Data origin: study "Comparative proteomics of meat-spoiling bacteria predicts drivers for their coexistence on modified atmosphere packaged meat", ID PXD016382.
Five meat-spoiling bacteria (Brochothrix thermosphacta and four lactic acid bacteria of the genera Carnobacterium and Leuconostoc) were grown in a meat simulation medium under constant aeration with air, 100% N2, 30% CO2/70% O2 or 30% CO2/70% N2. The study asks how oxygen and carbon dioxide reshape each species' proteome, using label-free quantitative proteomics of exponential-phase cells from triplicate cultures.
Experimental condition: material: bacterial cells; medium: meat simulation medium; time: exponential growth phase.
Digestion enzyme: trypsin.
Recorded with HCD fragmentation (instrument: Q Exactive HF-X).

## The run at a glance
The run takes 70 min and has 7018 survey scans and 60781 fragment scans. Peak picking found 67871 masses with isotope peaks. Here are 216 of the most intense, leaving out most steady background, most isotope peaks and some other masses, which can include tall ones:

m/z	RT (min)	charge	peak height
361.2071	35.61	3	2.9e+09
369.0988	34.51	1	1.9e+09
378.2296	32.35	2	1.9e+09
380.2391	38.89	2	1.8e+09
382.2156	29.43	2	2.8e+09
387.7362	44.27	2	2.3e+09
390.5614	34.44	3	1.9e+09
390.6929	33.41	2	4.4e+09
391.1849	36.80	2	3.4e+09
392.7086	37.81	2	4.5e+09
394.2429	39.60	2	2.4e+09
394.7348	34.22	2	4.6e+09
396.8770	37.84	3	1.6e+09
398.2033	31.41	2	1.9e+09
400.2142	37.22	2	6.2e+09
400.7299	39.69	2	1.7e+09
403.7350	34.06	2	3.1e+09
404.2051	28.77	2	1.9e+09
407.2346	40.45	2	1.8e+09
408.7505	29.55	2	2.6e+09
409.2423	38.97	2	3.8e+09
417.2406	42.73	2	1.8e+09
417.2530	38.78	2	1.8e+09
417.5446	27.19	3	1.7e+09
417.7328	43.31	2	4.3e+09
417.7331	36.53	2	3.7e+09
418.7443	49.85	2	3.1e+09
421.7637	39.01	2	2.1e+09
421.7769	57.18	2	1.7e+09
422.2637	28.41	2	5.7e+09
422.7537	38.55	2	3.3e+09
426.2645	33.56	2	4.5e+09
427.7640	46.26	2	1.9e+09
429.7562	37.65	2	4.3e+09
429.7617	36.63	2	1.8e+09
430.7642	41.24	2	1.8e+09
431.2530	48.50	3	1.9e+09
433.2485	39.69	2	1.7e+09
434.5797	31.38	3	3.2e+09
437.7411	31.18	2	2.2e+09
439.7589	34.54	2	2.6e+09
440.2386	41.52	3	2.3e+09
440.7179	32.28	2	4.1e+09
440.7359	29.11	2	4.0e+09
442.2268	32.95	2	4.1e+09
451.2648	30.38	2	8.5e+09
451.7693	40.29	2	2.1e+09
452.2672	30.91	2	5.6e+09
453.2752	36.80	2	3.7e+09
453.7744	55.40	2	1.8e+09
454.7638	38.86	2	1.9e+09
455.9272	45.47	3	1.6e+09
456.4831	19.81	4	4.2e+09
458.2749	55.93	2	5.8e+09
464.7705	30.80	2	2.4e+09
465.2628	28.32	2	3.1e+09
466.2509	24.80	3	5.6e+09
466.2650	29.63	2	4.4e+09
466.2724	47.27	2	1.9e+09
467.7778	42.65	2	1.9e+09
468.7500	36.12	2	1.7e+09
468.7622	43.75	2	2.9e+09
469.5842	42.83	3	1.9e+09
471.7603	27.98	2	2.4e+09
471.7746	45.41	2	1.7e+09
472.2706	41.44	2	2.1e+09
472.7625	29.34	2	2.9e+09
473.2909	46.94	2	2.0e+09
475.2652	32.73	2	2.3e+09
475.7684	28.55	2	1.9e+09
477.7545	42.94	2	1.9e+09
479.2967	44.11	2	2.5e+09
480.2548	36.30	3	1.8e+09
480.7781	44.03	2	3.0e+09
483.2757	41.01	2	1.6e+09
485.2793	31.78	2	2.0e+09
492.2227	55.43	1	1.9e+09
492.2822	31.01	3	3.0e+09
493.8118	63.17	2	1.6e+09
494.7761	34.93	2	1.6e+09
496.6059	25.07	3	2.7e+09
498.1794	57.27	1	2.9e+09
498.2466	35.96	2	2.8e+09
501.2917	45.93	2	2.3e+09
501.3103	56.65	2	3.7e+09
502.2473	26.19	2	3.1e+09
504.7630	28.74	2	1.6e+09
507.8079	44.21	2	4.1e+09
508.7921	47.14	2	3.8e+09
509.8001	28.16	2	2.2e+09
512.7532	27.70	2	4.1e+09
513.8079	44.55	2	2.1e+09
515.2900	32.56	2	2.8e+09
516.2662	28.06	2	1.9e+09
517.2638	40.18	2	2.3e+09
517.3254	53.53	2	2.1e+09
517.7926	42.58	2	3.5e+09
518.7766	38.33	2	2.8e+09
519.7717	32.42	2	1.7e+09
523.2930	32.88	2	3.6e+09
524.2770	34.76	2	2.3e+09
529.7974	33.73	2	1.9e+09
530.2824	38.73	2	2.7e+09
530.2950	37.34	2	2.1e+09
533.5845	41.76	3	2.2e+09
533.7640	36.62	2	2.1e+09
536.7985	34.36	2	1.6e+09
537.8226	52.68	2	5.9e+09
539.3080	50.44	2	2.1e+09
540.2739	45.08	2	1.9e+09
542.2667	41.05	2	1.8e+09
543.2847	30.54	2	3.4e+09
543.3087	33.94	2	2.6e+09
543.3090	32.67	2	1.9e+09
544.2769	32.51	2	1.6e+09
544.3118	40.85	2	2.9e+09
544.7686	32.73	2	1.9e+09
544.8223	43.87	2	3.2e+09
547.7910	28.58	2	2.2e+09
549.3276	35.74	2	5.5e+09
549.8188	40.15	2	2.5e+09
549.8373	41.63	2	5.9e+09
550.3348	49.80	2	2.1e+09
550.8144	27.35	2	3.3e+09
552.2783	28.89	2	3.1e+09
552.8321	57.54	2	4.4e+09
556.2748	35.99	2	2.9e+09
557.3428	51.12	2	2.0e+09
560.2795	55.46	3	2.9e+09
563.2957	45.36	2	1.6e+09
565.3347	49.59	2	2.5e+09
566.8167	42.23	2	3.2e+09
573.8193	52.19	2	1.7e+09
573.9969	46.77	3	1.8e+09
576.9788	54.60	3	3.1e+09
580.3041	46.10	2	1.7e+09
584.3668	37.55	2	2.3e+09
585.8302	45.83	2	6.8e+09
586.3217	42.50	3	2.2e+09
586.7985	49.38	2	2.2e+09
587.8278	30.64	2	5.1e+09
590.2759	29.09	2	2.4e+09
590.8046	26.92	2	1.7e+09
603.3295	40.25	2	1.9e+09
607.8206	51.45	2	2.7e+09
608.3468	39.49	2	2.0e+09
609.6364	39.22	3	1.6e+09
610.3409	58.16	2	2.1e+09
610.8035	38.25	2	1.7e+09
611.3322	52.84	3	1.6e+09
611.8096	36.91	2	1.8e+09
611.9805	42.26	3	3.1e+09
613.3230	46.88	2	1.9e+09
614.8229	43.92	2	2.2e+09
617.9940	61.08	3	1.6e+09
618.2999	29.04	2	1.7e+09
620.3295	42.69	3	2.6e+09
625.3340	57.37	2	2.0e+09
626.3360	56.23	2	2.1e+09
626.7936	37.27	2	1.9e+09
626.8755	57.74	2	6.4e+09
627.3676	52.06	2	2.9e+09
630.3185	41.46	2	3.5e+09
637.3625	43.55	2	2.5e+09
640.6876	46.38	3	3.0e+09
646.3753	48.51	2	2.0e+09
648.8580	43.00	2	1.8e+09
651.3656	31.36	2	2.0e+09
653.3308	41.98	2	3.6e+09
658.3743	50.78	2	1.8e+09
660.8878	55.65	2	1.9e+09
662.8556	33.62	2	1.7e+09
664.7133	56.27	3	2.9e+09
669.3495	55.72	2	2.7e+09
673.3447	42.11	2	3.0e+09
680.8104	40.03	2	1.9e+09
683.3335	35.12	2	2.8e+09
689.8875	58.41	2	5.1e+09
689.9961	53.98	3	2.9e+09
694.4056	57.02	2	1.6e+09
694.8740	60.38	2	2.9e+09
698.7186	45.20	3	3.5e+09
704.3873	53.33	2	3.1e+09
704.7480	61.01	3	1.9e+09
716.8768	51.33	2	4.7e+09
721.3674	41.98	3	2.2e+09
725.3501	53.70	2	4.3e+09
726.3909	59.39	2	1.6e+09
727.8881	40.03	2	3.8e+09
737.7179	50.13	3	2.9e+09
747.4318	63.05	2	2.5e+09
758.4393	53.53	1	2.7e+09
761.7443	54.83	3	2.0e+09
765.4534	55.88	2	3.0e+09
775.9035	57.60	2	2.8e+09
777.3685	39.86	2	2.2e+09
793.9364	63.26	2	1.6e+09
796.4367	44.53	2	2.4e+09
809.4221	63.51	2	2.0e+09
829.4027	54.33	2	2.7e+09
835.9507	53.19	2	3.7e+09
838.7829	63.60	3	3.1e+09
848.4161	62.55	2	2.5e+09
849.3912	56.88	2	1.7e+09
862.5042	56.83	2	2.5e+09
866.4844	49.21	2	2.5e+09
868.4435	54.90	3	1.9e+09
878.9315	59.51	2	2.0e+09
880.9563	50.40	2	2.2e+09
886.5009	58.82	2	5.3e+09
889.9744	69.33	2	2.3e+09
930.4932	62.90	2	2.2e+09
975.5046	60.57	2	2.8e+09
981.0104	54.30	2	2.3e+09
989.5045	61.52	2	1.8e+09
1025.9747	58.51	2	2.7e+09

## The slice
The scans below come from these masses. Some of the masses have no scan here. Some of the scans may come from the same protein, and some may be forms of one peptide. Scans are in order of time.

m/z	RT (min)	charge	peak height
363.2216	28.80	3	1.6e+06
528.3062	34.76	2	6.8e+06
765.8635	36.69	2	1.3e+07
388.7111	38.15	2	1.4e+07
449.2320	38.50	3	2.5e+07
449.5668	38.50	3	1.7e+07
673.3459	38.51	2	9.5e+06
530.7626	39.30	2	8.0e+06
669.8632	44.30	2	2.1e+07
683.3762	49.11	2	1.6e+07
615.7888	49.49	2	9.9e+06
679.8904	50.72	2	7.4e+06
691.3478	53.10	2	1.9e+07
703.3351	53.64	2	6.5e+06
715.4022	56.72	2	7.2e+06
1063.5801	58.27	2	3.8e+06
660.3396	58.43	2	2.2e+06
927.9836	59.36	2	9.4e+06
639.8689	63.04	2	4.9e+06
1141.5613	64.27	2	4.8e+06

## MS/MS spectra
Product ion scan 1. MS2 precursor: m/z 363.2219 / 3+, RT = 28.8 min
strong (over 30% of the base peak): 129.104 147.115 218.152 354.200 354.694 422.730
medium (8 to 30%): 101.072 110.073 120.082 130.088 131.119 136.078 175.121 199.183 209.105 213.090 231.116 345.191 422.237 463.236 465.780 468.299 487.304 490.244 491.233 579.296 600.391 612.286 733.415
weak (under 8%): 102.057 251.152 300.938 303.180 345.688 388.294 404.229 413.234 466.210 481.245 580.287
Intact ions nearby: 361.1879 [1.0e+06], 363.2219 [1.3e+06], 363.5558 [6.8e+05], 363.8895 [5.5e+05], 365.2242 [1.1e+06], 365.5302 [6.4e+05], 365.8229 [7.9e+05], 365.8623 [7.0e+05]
First choice: IIQTEDKLK (confidence 90%)
Fragment annotation: 147.115 y1+, 388.294 y3+, 733.415 y6+, 130.088 y1-NH3+, 422.237 y7-H2O++, 422.730 y7-NH3++, 199.183 a2+, 101.072 imm(Q), 102.057 imm(E)

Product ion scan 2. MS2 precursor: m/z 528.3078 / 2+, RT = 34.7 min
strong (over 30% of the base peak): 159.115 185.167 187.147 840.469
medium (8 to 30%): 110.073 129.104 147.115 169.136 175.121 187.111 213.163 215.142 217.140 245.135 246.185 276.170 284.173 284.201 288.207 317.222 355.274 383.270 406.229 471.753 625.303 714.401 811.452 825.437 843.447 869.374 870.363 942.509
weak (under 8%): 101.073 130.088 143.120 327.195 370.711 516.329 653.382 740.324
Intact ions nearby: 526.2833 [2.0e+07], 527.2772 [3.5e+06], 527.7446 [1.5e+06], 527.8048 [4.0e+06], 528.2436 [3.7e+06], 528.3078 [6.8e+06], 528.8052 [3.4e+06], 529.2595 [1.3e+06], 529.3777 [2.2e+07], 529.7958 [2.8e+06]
First choice: LVEGPHLYK (confidence 90%)
Fragment annotation: 147.115 y1+, 714.401 y6+, 843.447 y7+, 942.509 y8+, 213.163 b2+, 129.104 y1-H2O+, 130.088 y1-NH3+, 825.437 y7-H2O+, 185.167 a2+, 110.073 imm(H)

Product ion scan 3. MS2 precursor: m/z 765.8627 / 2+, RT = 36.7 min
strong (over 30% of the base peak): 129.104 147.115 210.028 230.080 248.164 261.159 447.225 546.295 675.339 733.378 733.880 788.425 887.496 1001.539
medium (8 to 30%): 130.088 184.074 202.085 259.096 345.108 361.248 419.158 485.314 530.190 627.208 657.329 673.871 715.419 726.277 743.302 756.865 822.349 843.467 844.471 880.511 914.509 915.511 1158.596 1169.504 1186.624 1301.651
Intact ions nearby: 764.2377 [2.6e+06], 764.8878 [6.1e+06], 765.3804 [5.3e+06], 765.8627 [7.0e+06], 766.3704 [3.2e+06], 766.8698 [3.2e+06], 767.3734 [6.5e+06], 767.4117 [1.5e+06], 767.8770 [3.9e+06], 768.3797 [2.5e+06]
First choice: NDDGQNVIEVGENK (confidence 99%)
Fragment annotation: 147.115 y1+, 261.159 y2+, 447.225 y4+, 546.295 y5+, 675.339 y6+, 788.425 y7+, 887.496 y8+, 1001.539 y9+, 1186.624 y11+, 1301.651 y12+, 230.080 b2+, 345.108 b3+, 530.190 b5+, 743.302 b7+, 129.104 y1-H2O+, 130.088 y1-NH3+, 657.329 y6-H2O+, 627.208 b6-NH3+, 726.277 b7-NH3+, 202.085 a2+, 756.865 parent-H2O++

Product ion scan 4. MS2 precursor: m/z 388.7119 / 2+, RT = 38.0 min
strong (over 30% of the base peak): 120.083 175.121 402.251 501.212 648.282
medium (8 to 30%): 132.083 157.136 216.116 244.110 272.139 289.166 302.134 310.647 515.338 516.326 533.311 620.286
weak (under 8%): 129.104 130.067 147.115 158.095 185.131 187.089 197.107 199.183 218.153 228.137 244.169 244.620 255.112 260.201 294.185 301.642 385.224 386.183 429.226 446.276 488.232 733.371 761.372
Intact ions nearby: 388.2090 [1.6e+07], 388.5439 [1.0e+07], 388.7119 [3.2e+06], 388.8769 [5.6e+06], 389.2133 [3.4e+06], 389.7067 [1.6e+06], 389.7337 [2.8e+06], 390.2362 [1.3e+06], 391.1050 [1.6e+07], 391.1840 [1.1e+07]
First choice: GWSTLGR (confidence 90%)
Fragment annotation: 175.121 y1+, 446.276 y4+, 533.311 y5+, 244.110 b2+, 158.095 y1-NH3+, 216.116 a2+

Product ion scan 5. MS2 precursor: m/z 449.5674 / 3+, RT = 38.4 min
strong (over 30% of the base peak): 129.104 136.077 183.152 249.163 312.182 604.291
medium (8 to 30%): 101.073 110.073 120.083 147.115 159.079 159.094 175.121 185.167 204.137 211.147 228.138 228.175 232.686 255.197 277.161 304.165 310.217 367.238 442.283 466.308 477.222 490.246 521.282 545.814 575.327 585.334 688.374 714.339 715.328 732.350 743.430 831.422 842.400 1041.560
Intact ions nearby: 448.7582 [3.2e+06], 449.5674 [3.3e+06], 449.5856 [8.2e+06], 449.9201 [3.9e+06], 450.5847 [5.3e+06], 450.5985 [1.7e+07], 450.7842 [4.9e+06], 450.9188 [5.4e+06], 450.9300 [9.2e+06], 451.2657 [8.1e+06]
First choice: YLVQQTWDHR isolated at M+1 (confidence 50%)
Fragment annotation: 175.121 y1+, 312.182 y2+, 714.339 y5+, 842.400 y6+, 477.222 y7-NH3++, 249.163 a2+, 110.073 imm(H), 136.077 imm(Y), 159.094 imm(W)

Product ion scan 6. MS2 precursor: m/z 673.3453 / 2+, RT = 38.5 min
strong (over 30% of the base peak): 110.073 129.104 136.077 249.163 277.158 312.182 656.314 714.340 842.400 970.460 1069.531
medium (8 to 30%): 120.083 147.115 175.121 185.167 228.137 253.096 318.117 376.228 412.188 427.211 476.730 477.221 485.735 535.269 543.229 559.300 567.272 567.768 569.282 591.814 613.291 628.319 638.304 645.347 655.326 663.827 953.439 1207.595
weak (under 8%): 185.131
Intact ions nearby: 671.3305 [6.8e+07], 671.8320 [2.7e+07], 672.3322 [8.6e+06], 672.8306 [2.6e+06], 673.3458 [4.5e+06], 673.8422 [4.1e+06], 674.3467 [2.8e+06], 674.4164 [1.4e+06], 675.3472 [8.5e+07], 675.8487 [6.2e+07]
First choice: YLVQQTWDHR (confidence 99%)
Fragment annotation: 175.121 y1+, 312.182 y2+, 427.211 y3+, 613.291 y4+, 714.340 y5+, 842.400 y6+, 970.460 y7+, 485.735 y7++, 1069.531 y8+, 535.269 y8++, 591.814 y9++, 277.158 b2+, 376.228 b3+, 953.439 y7-NH3+, 476.730 y7-H2O++, 477.221 y7-NH3++, 249.163 a2+, 228.137 VQ internal, 253.096 DH internal, 110.073 imm(H), 136.077 imm(Y)

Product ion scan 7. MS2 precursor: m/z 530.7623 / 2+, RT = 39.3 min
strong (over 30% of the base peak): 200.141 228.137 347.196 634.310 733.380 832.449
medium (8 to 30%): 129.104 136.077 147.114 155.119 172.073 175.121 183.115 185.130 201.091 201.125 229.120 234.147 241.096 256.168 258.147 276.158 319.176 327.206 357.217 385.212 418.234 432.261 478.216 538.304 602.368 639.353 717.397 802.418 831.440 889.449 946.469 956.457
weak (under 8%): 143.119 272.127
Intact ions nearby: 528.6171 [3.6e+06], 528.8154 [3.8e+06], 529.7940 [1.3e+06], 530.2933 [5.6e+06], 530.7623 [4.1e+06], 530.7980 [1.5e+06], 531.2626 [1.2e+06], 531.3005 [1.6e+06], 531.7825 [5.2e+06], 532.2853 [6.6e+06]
First choice: NGSYTSYLR (confidence 99%)
Fragment annotation: 175.121 y1+, 538.304 y4+, 639.353 y5+, 802.418 y6+, 889.449 y7+, 946.469 y8+, 172.073 b2+, 241.096 b3-H2O+, 136.077 imm(Y)
Apparently also in the isolation window: NIVVGVDESK (2+, m/z 530.29): 147.114 y1+, 228.137 b2+, 234.147 y2+, 327.206 b3+, 478.216 y4+, 634.310 y6+, 733.380 y7+, 832.449 y8+

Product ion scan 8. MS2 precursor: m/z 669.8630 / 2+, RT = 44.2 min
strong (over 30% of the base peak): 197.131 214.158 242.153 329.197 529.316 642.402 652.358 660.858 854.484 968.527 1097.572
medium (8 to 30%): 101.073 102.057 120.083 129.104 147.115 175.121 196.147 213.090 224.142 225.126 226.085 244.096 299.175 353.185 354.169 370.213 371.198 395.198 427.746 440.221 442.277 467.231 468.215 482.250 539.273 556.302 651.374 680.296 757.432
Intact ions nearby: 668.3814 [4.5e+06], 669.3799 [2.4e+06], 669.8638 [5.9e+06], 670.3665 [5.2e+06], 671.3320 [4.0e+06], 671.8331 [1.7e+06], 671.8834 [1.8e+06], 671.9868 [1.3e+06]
First choice: QLENPDISIPGR (confidence 99%)
Fragment annotation: 175.121 y1+, 329.197 y3+, 529.316 y5+, 642.402 y6+, 757.432 y7+, 854.484 y8+, 427.746 y8++, 968.527 y9+, 1097.572 y10+, 242.153 b2+, 371.198 b3+, 370.213 y7-H2O++, 224.142 b2-H2O+, 225.126 b2-NH3+, 353.185 b3-H2O+, 354.169 b3-NH3+, 467.231 b4-H2O+, 468.215 b4-NH3+, 680.296 b6-NH3+, 101.073 a1+, 214.158 a2+, 660.858 parent-H2O++, 213.090 PD internal, 226.085 EN-H2O internal, 244.096 EN internal, 440.221 NPDI internal, 102.057 imm(E)

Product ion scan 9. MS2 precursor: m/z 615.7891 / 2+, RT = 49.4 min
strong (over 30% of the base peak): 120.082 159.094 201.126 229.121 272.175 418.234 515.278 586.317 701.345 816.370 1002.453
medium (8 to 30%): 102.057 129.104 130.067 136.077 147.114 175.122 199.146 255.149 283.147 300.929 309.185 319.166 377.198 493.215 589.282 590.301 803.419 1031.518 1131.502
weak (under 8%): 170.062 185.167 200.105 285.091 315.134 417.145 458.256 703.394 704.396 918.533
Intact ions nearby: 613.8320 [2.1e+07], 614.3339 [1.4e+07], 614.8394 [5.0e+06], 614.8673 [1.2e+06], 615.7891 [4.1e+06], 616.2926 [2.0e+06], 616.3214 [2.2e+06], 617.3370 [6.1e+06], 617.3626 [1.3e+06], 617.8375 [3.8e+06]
First choice: VEWDDAGWPR (confidence 99%)
Fragment annotation: 175.122 y1+, 272.175 y2+, 458.256 y3+, 515.278 y4+, 586.317 y5+, 701.345 y6+, 816.370 y7+, 1002.453 y8+, 1131.502 y9+, 229.121 b2+, 255.149 y2-NH3+, 493.215 y8-NH3++, 201.126 a2+, 417.145 WDD internal, 102.057 imm(E), 159.094 imm(W)

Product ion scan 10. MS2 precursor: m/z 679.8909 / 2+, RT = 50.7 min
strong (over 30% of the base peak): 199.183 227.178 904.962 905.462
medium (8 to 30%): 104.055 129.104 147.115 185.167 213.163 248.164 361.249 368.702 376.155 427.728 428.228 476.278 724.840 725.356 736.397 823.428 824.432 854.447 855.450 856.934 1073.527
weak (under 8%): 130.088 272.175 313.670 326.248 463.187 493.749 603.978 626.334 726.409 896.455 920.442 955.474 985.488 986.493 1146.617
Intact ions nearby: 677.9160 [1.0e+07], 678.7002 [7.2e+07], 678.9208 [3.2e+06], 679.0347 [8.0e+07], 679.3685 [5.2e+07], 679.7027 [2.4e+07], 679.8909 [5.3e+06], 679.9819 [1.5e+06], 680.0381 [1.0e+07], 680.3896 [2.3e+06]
First choice: IVLLNSITDNEK (confidence 90%)
Fragment annotation: 147.115 y1+, 920.442 y8+, 1146.617 y10+, 213.163 b2+, 326.248 b3+, 129.104 y1-H2O+, 130.088 y1-NH3+, 185.167 a2+

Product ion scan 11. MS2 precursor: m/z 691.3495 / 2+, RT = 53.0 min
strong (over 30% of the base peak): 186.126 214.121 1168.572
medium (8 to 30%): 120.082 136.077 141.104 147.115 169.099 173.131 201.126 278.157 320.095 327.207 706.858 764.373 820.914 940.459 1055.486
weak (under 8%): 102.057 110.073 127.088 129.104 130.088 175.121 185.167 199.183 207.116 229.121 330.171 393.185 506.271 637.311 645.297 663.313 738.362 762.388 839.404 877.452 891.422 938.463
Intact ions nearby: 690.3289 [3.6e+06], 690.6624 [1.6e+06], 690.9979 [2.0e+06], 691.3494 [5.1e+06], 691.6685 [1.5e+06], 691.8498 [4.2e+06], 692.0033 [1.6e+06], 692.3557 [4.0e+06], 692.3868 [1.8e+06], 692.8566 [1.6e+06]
First choice: NVLDTTTMLDMK (confidence 99%)
Fragment annotation: 147.115 y1+, 278.157 y2+, 393.185 y3+, 506.271 y4+, 637.311 y5+, 738.362 y6+, 839.404 y7+, 940.459 y8+, 1055.486 y9+, 1168.572 y10+, 214.121 b2+, 327.207 b3+, 129.104 y1-H2O+, 130.088 y1-NH3+, 186.126 a2+, 201.126 LD-CO internal, 229.121 LD internal, 330.171 LDT internal

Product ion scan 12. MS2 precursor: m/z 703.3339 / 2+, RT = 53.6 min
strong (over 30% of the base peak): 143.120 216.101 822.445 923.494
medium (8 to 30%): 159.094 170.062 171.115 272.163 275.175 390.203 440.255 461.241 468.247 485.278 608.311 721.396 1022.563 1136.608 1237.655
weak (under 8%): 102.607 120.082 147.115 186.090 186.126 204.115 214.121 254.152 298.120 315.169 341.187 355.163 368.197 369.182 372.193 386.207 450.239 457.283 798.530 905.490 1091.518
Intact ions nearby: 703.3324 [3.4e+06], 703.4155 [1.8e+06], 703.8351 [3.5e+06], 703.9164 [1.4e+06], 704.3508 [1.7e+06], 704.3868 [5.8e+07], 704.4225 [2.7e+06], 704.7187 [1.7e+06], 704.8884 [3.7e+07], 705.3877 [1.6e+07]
First choice: WQAFYFDAETK (confidence 60%)
Fragment annotation: 147.115 y1+, 1091.518 y9+, 298.120 b2-NH3+, 120.082 imm(F), 159.094 imm(W)

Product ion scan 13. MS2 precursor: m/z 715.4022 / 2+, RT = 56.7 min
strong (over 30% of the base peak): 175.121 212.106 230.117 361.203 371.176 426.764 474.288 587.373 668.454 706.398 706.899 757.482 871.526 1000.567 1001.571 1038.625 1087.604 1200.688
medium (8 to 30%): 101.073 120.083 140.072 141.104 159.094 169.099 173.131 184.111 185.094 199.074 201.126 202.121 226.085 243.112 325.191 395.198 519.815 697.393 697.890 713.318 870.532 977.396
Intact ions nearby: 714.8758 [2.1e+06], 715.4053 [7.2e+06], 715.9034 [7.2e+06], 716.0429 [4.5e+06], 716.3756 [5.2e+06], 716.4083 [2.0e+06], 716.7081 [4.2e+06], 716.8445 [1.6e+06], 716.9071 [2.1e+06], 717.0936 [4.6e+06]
First choice: QTLSENGLLLWR (confidence 99%)
Fragment annotation: 175.121 y1+, 361.203 y2+, 474.288 y3+, 587.373 y4+, 757.482 y6+, 871.526 y7+, 1000.567 y8+, 1087.604 y9+, 1200.688 y10+, 230.117 b2+, 212.106 b2-H2O+, 325.191 b3-H2O+, 713.318 b7-NH3+, 101.073 a1+, 202.121 a2+, 706.398 parent-H2O++, 173.131 LS-CO internal, 201.126 LS internal, 159.094 imm(W), 706.899 parent-H2O++ isotope, 1001.571 y8+ isotope

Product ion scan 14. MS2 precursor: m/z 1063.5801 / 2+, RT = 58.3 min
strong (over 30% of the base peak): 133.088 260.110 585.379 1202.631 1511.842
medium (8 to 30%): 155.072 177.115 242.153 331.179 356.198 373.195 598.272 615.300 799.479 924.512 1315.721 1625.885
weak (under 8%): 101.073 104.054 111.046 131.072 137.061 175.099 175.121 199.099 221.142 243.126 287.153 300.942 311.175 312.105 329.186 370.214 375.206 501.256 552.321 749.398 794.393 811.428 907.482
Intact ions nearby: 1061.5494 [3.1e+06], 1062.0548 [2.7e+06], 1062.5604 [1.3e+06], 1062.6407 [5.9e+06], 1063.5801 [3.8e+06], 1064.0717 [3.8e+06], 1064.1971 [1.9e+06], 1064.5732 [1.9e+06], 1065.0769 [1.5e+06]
First choice: MQIQNPVLPGFNSDPSIIR (confidence 90%)
Fragment annotation: 175.121 y1+, 585.379 y5+, 1202.631 y11+, 1315.721 y12+, 1511.842 y14+, 1625.885 y15+, 260.110 b2+, 373.195 b3+, 501.256 b4+, 615.300 b5+, 811.428 b7+, 924.512 b8+, 598.272 b5-NH3+, 794.393 b7-NH3+, 907.482 b8-NH3+, 242.153 QI internal, 311.175 NPV internal, 356.198 IQN internal, 370.214 QIQ internal, 101.073 imm(Q), 104.054 imm(M)

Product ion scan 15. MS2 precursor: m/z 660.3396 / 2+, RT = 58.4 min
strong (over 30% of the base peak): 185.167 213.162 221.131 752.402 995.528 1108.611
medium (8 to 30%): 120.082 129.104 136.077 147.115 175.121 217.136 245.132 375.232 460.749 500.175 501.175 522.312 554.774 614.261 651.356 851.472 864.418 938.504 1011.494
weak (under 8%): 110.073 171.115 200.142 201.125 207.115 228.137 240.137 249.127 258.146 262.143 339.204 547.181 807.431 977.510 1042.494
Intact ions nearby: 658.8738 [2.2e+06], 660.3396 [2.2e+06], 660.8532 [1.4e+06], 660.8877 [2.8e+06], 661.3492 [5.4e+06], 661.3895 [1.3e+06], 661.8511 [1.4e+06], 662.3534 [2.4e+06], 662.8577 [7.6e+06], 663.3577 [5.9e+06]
First choice: not identified

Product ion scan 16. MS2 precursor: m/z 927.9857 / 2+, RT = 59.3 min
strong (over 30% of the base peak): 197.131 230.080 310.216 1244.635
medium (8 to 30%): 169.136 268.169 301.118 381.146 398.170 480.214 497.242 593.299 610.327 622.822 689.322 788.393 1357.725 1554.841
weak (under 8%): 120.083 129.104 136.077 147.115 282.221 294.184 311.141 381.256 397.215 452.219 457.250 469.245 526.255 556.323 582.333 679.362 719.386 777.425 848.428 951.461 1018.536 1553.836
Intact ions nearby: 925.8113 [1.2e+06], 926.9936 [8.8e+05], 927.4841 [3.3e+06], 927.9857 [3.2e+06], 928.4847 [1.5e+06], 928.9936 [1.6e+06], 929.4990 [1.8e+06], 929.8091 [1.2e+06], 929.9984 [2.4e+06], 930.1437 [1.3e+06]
First choice: DNAPVIPEGIEYVYFK isolated at M+1 (confidence 99%)
Fragment annotation: 147.115 y1+, 294.184 y2+, 457.250 y3+, 556.323 y4+, 719.386 y5+, 848.428 y6+, 1018.536 y8+, 1244.635 y10+, 622.822 y10++, 1357.725 y11+, 679.362 y11++, 1553.836 y13+, 777.425 y13++, 230.080 b2+, 301.118 b3+, 398.170 b4+, 497.242 b5+, 610.327 b6+, 129.104 y1-H2O+, 381.146 b4-NH3+, 480.214 b5-NH3+, 593.299 b6-NH3+, 469.245 a5+, 582.333 a6+, 169.136 PV-CO internal, 197.131 PV internal, 268.169 APV internal, 310.216 PVI internal, 311.141 YF internal, 381.256 APVI internal, 397.215 IPEG internal, 526.255 PEGIE internal, 689.322 PEGIEY internal, 120.083 imm(F), 136.077 imm(Y), 1554.841 y13+ isotope

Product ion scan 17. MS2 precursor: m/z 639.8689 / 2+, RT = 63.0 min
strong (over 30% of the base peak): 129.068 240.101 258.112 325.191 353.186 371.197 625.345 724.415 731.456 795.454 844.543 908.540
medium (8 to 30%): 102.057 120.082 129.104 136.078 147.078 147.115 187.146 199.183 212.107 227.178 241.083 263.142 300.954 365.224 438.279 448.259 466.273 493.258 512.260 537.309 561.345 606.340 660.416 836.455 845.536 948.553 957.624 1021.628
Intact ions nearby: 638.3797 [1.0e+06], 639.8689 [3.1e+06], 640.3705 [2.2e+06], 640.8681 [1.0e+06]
First choice: EQLLAVLM[Oxidation]AFK (confidence 99%)
Fragment annotation: 147.115 y1+, 365.224 y3+, 512.260 y4+, 625.345 y5+, 724.415 y6+, 795.454 y7+, 908.540 y8+, 1021.628 y9+, 258.112 b2+, 371.197 b3+, 129.104 y1-H2O+, 448.259 y4-CH4SO+, 561.345 y5-CH4SO+, 660.416 y6-CH4SO+, 731.456 y7-CH4SO+, 844.543 y8-CH4SO+, 957.624 y9-CH4SO+, 240.101 b2-H2O+, 241.083 b2-NH3+, 353.186 b3-H2O+, 466.273 b4-H2O+, 537.309 b5-H2O+, 102.057 a1+, 199.183 LL-CO internal, 227.178 LL internal, 120.082 imm(F)

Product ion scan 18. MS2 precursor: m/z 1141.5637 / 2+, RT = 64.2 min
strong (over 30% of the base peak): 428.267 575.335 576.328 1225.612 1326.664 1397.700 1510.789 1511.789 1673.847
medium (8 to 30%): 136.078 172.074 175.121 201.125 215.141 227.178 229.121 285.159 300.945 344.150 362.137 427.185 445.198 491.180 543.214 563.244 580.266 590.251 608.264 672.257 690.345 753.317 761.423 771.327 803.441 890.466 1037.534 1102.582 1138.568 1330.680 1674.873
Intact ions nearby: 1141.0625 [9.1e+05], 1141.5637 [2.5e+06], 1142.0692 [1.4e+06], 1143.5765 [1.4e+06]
First choice: VEDTYYIATSTFEWFPGVR isolated at M+1 (confidence 99%)
Fragment annotation: 175.121 y1+, 428.267 y4+, 575.335 y5+, 761.423 y6+, 890.466 y7+, 1037.534 y8+, 1225.612 y10+, 1326.664 y11+, 1397.700 y12+, 1510.789 y13+, 1673.847 y14+, 229.121 b2+, 344.150 b3+, 445.198 b4+, 608.264 b5+, 771.327 b6+, 690.345 y12-H2O++, 427.185 b4-H2O+, 590.251 b5-H2O+, 753.317 b6-H2O+, 201.125 a2+, 580.266 a5+, 543.214 DTYY internal, 136.078 imm(Y), 1511.789 y13+ isotope

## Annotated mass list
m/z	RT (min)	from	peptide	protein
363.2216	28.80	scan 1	IIQTEDKLK	celB
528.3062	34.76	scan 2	LVEGPHLYK	Glycoside hydrolase family 43 protein (A0AB35FZQ4)
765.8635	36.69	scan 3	NDDGQNVIEVGENK	Glycoside hydrolase family 43 protein (A0AB35FZQ4)
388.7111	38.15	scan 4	GWSTLGR	Glycoside hydrolase family 43 protein (A0AB35FZQ4)
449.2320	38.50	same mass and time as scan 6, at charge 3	YLVQQTWDHR	Glycoside hydrolase family 43 protein (A0AB35FZQ4)
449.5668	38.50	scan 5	YLVQQTWDHR isolated at M+1 (uncertain)	Glycoside hydrolase family 43 protein (A0AB35FZQ4), if the peptide is right
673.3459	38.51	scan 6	YLVQQTWDHR	Glycoside hydrolase family 43 protein (A0AB35FZQ4)
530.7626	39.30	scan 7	NGSYTSYLR	Glycoside hydrolase family 43 protein (A0AB35FZQ4)
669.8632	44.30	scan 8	QLENPDISIPGR	Bacteriocin immunity protein (A0AB35FYR4)
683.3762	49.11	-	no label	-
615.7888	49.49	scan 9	VEWDDAGWPR	Glycoside hydrolase family 43 protein (A0AB35FZQ4)
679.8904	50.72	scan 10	IVLLNSITDNEK	celB
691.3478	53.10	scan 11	NVLDTTTMLDMK	Glycoside hydrolase family 43 protein (A0AB35FZQ4)
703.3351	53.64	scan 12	WQAFYFDAETK (uncertain)	Glycoside hydrolase family 43 protein (A0AB35FZQ4), if the peptide is right
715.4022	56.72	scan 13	QTLSENGLLLWR	Bacteriocin immunity protein (A0AB35FYR4)
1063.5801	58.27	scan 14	MQIQNPVLPGFNSDPSIIR	Glycoside hydrolase family 43 protein (A0AB35FZQ4)
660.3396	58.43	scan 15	no label	-
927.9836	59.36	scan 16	DNAPVIPEGIEYVYFK isolated at M+1	Glycoside hydrolase family 43 protein (A0AB35FZQ4)
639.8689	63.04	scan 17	EQLLAVLM[Oxidation]AFK	a variant or close relative of Bacteriocin immunity protein (A0AB35FYR4)
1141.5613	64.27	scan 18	VEDTYYIATSTFEWFPGVR isolated at M+1	Glycoside hydrolase family 43 protein (A0AB35FZQ4)

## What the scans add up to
- Scans 1 and 10: 2 peptides of Permease IIC component (celB, A0AB35FYH7). These scans cover residues 96-104 and 132-143 of its 443 residues.
- Scans 2, 3, 4, 6, 7, 9, 11, 14, 16 and 18: 10 peptides of Glycoside hydrolase family 43 protein (KII88_05130, A0AB35FZQ4). These scans cover residues 1-38, 53-64, 139-148, 185-193, 283-289, 296-305, 427-440 and 445-469 of its 562 residues. Scans 5 and 12 may belong here too.
- Scans 8, 13 and 17: 3 peptides of Bacteriocin immunity protein (KII88_04690, A0AB35FYR4) or of its close relatives.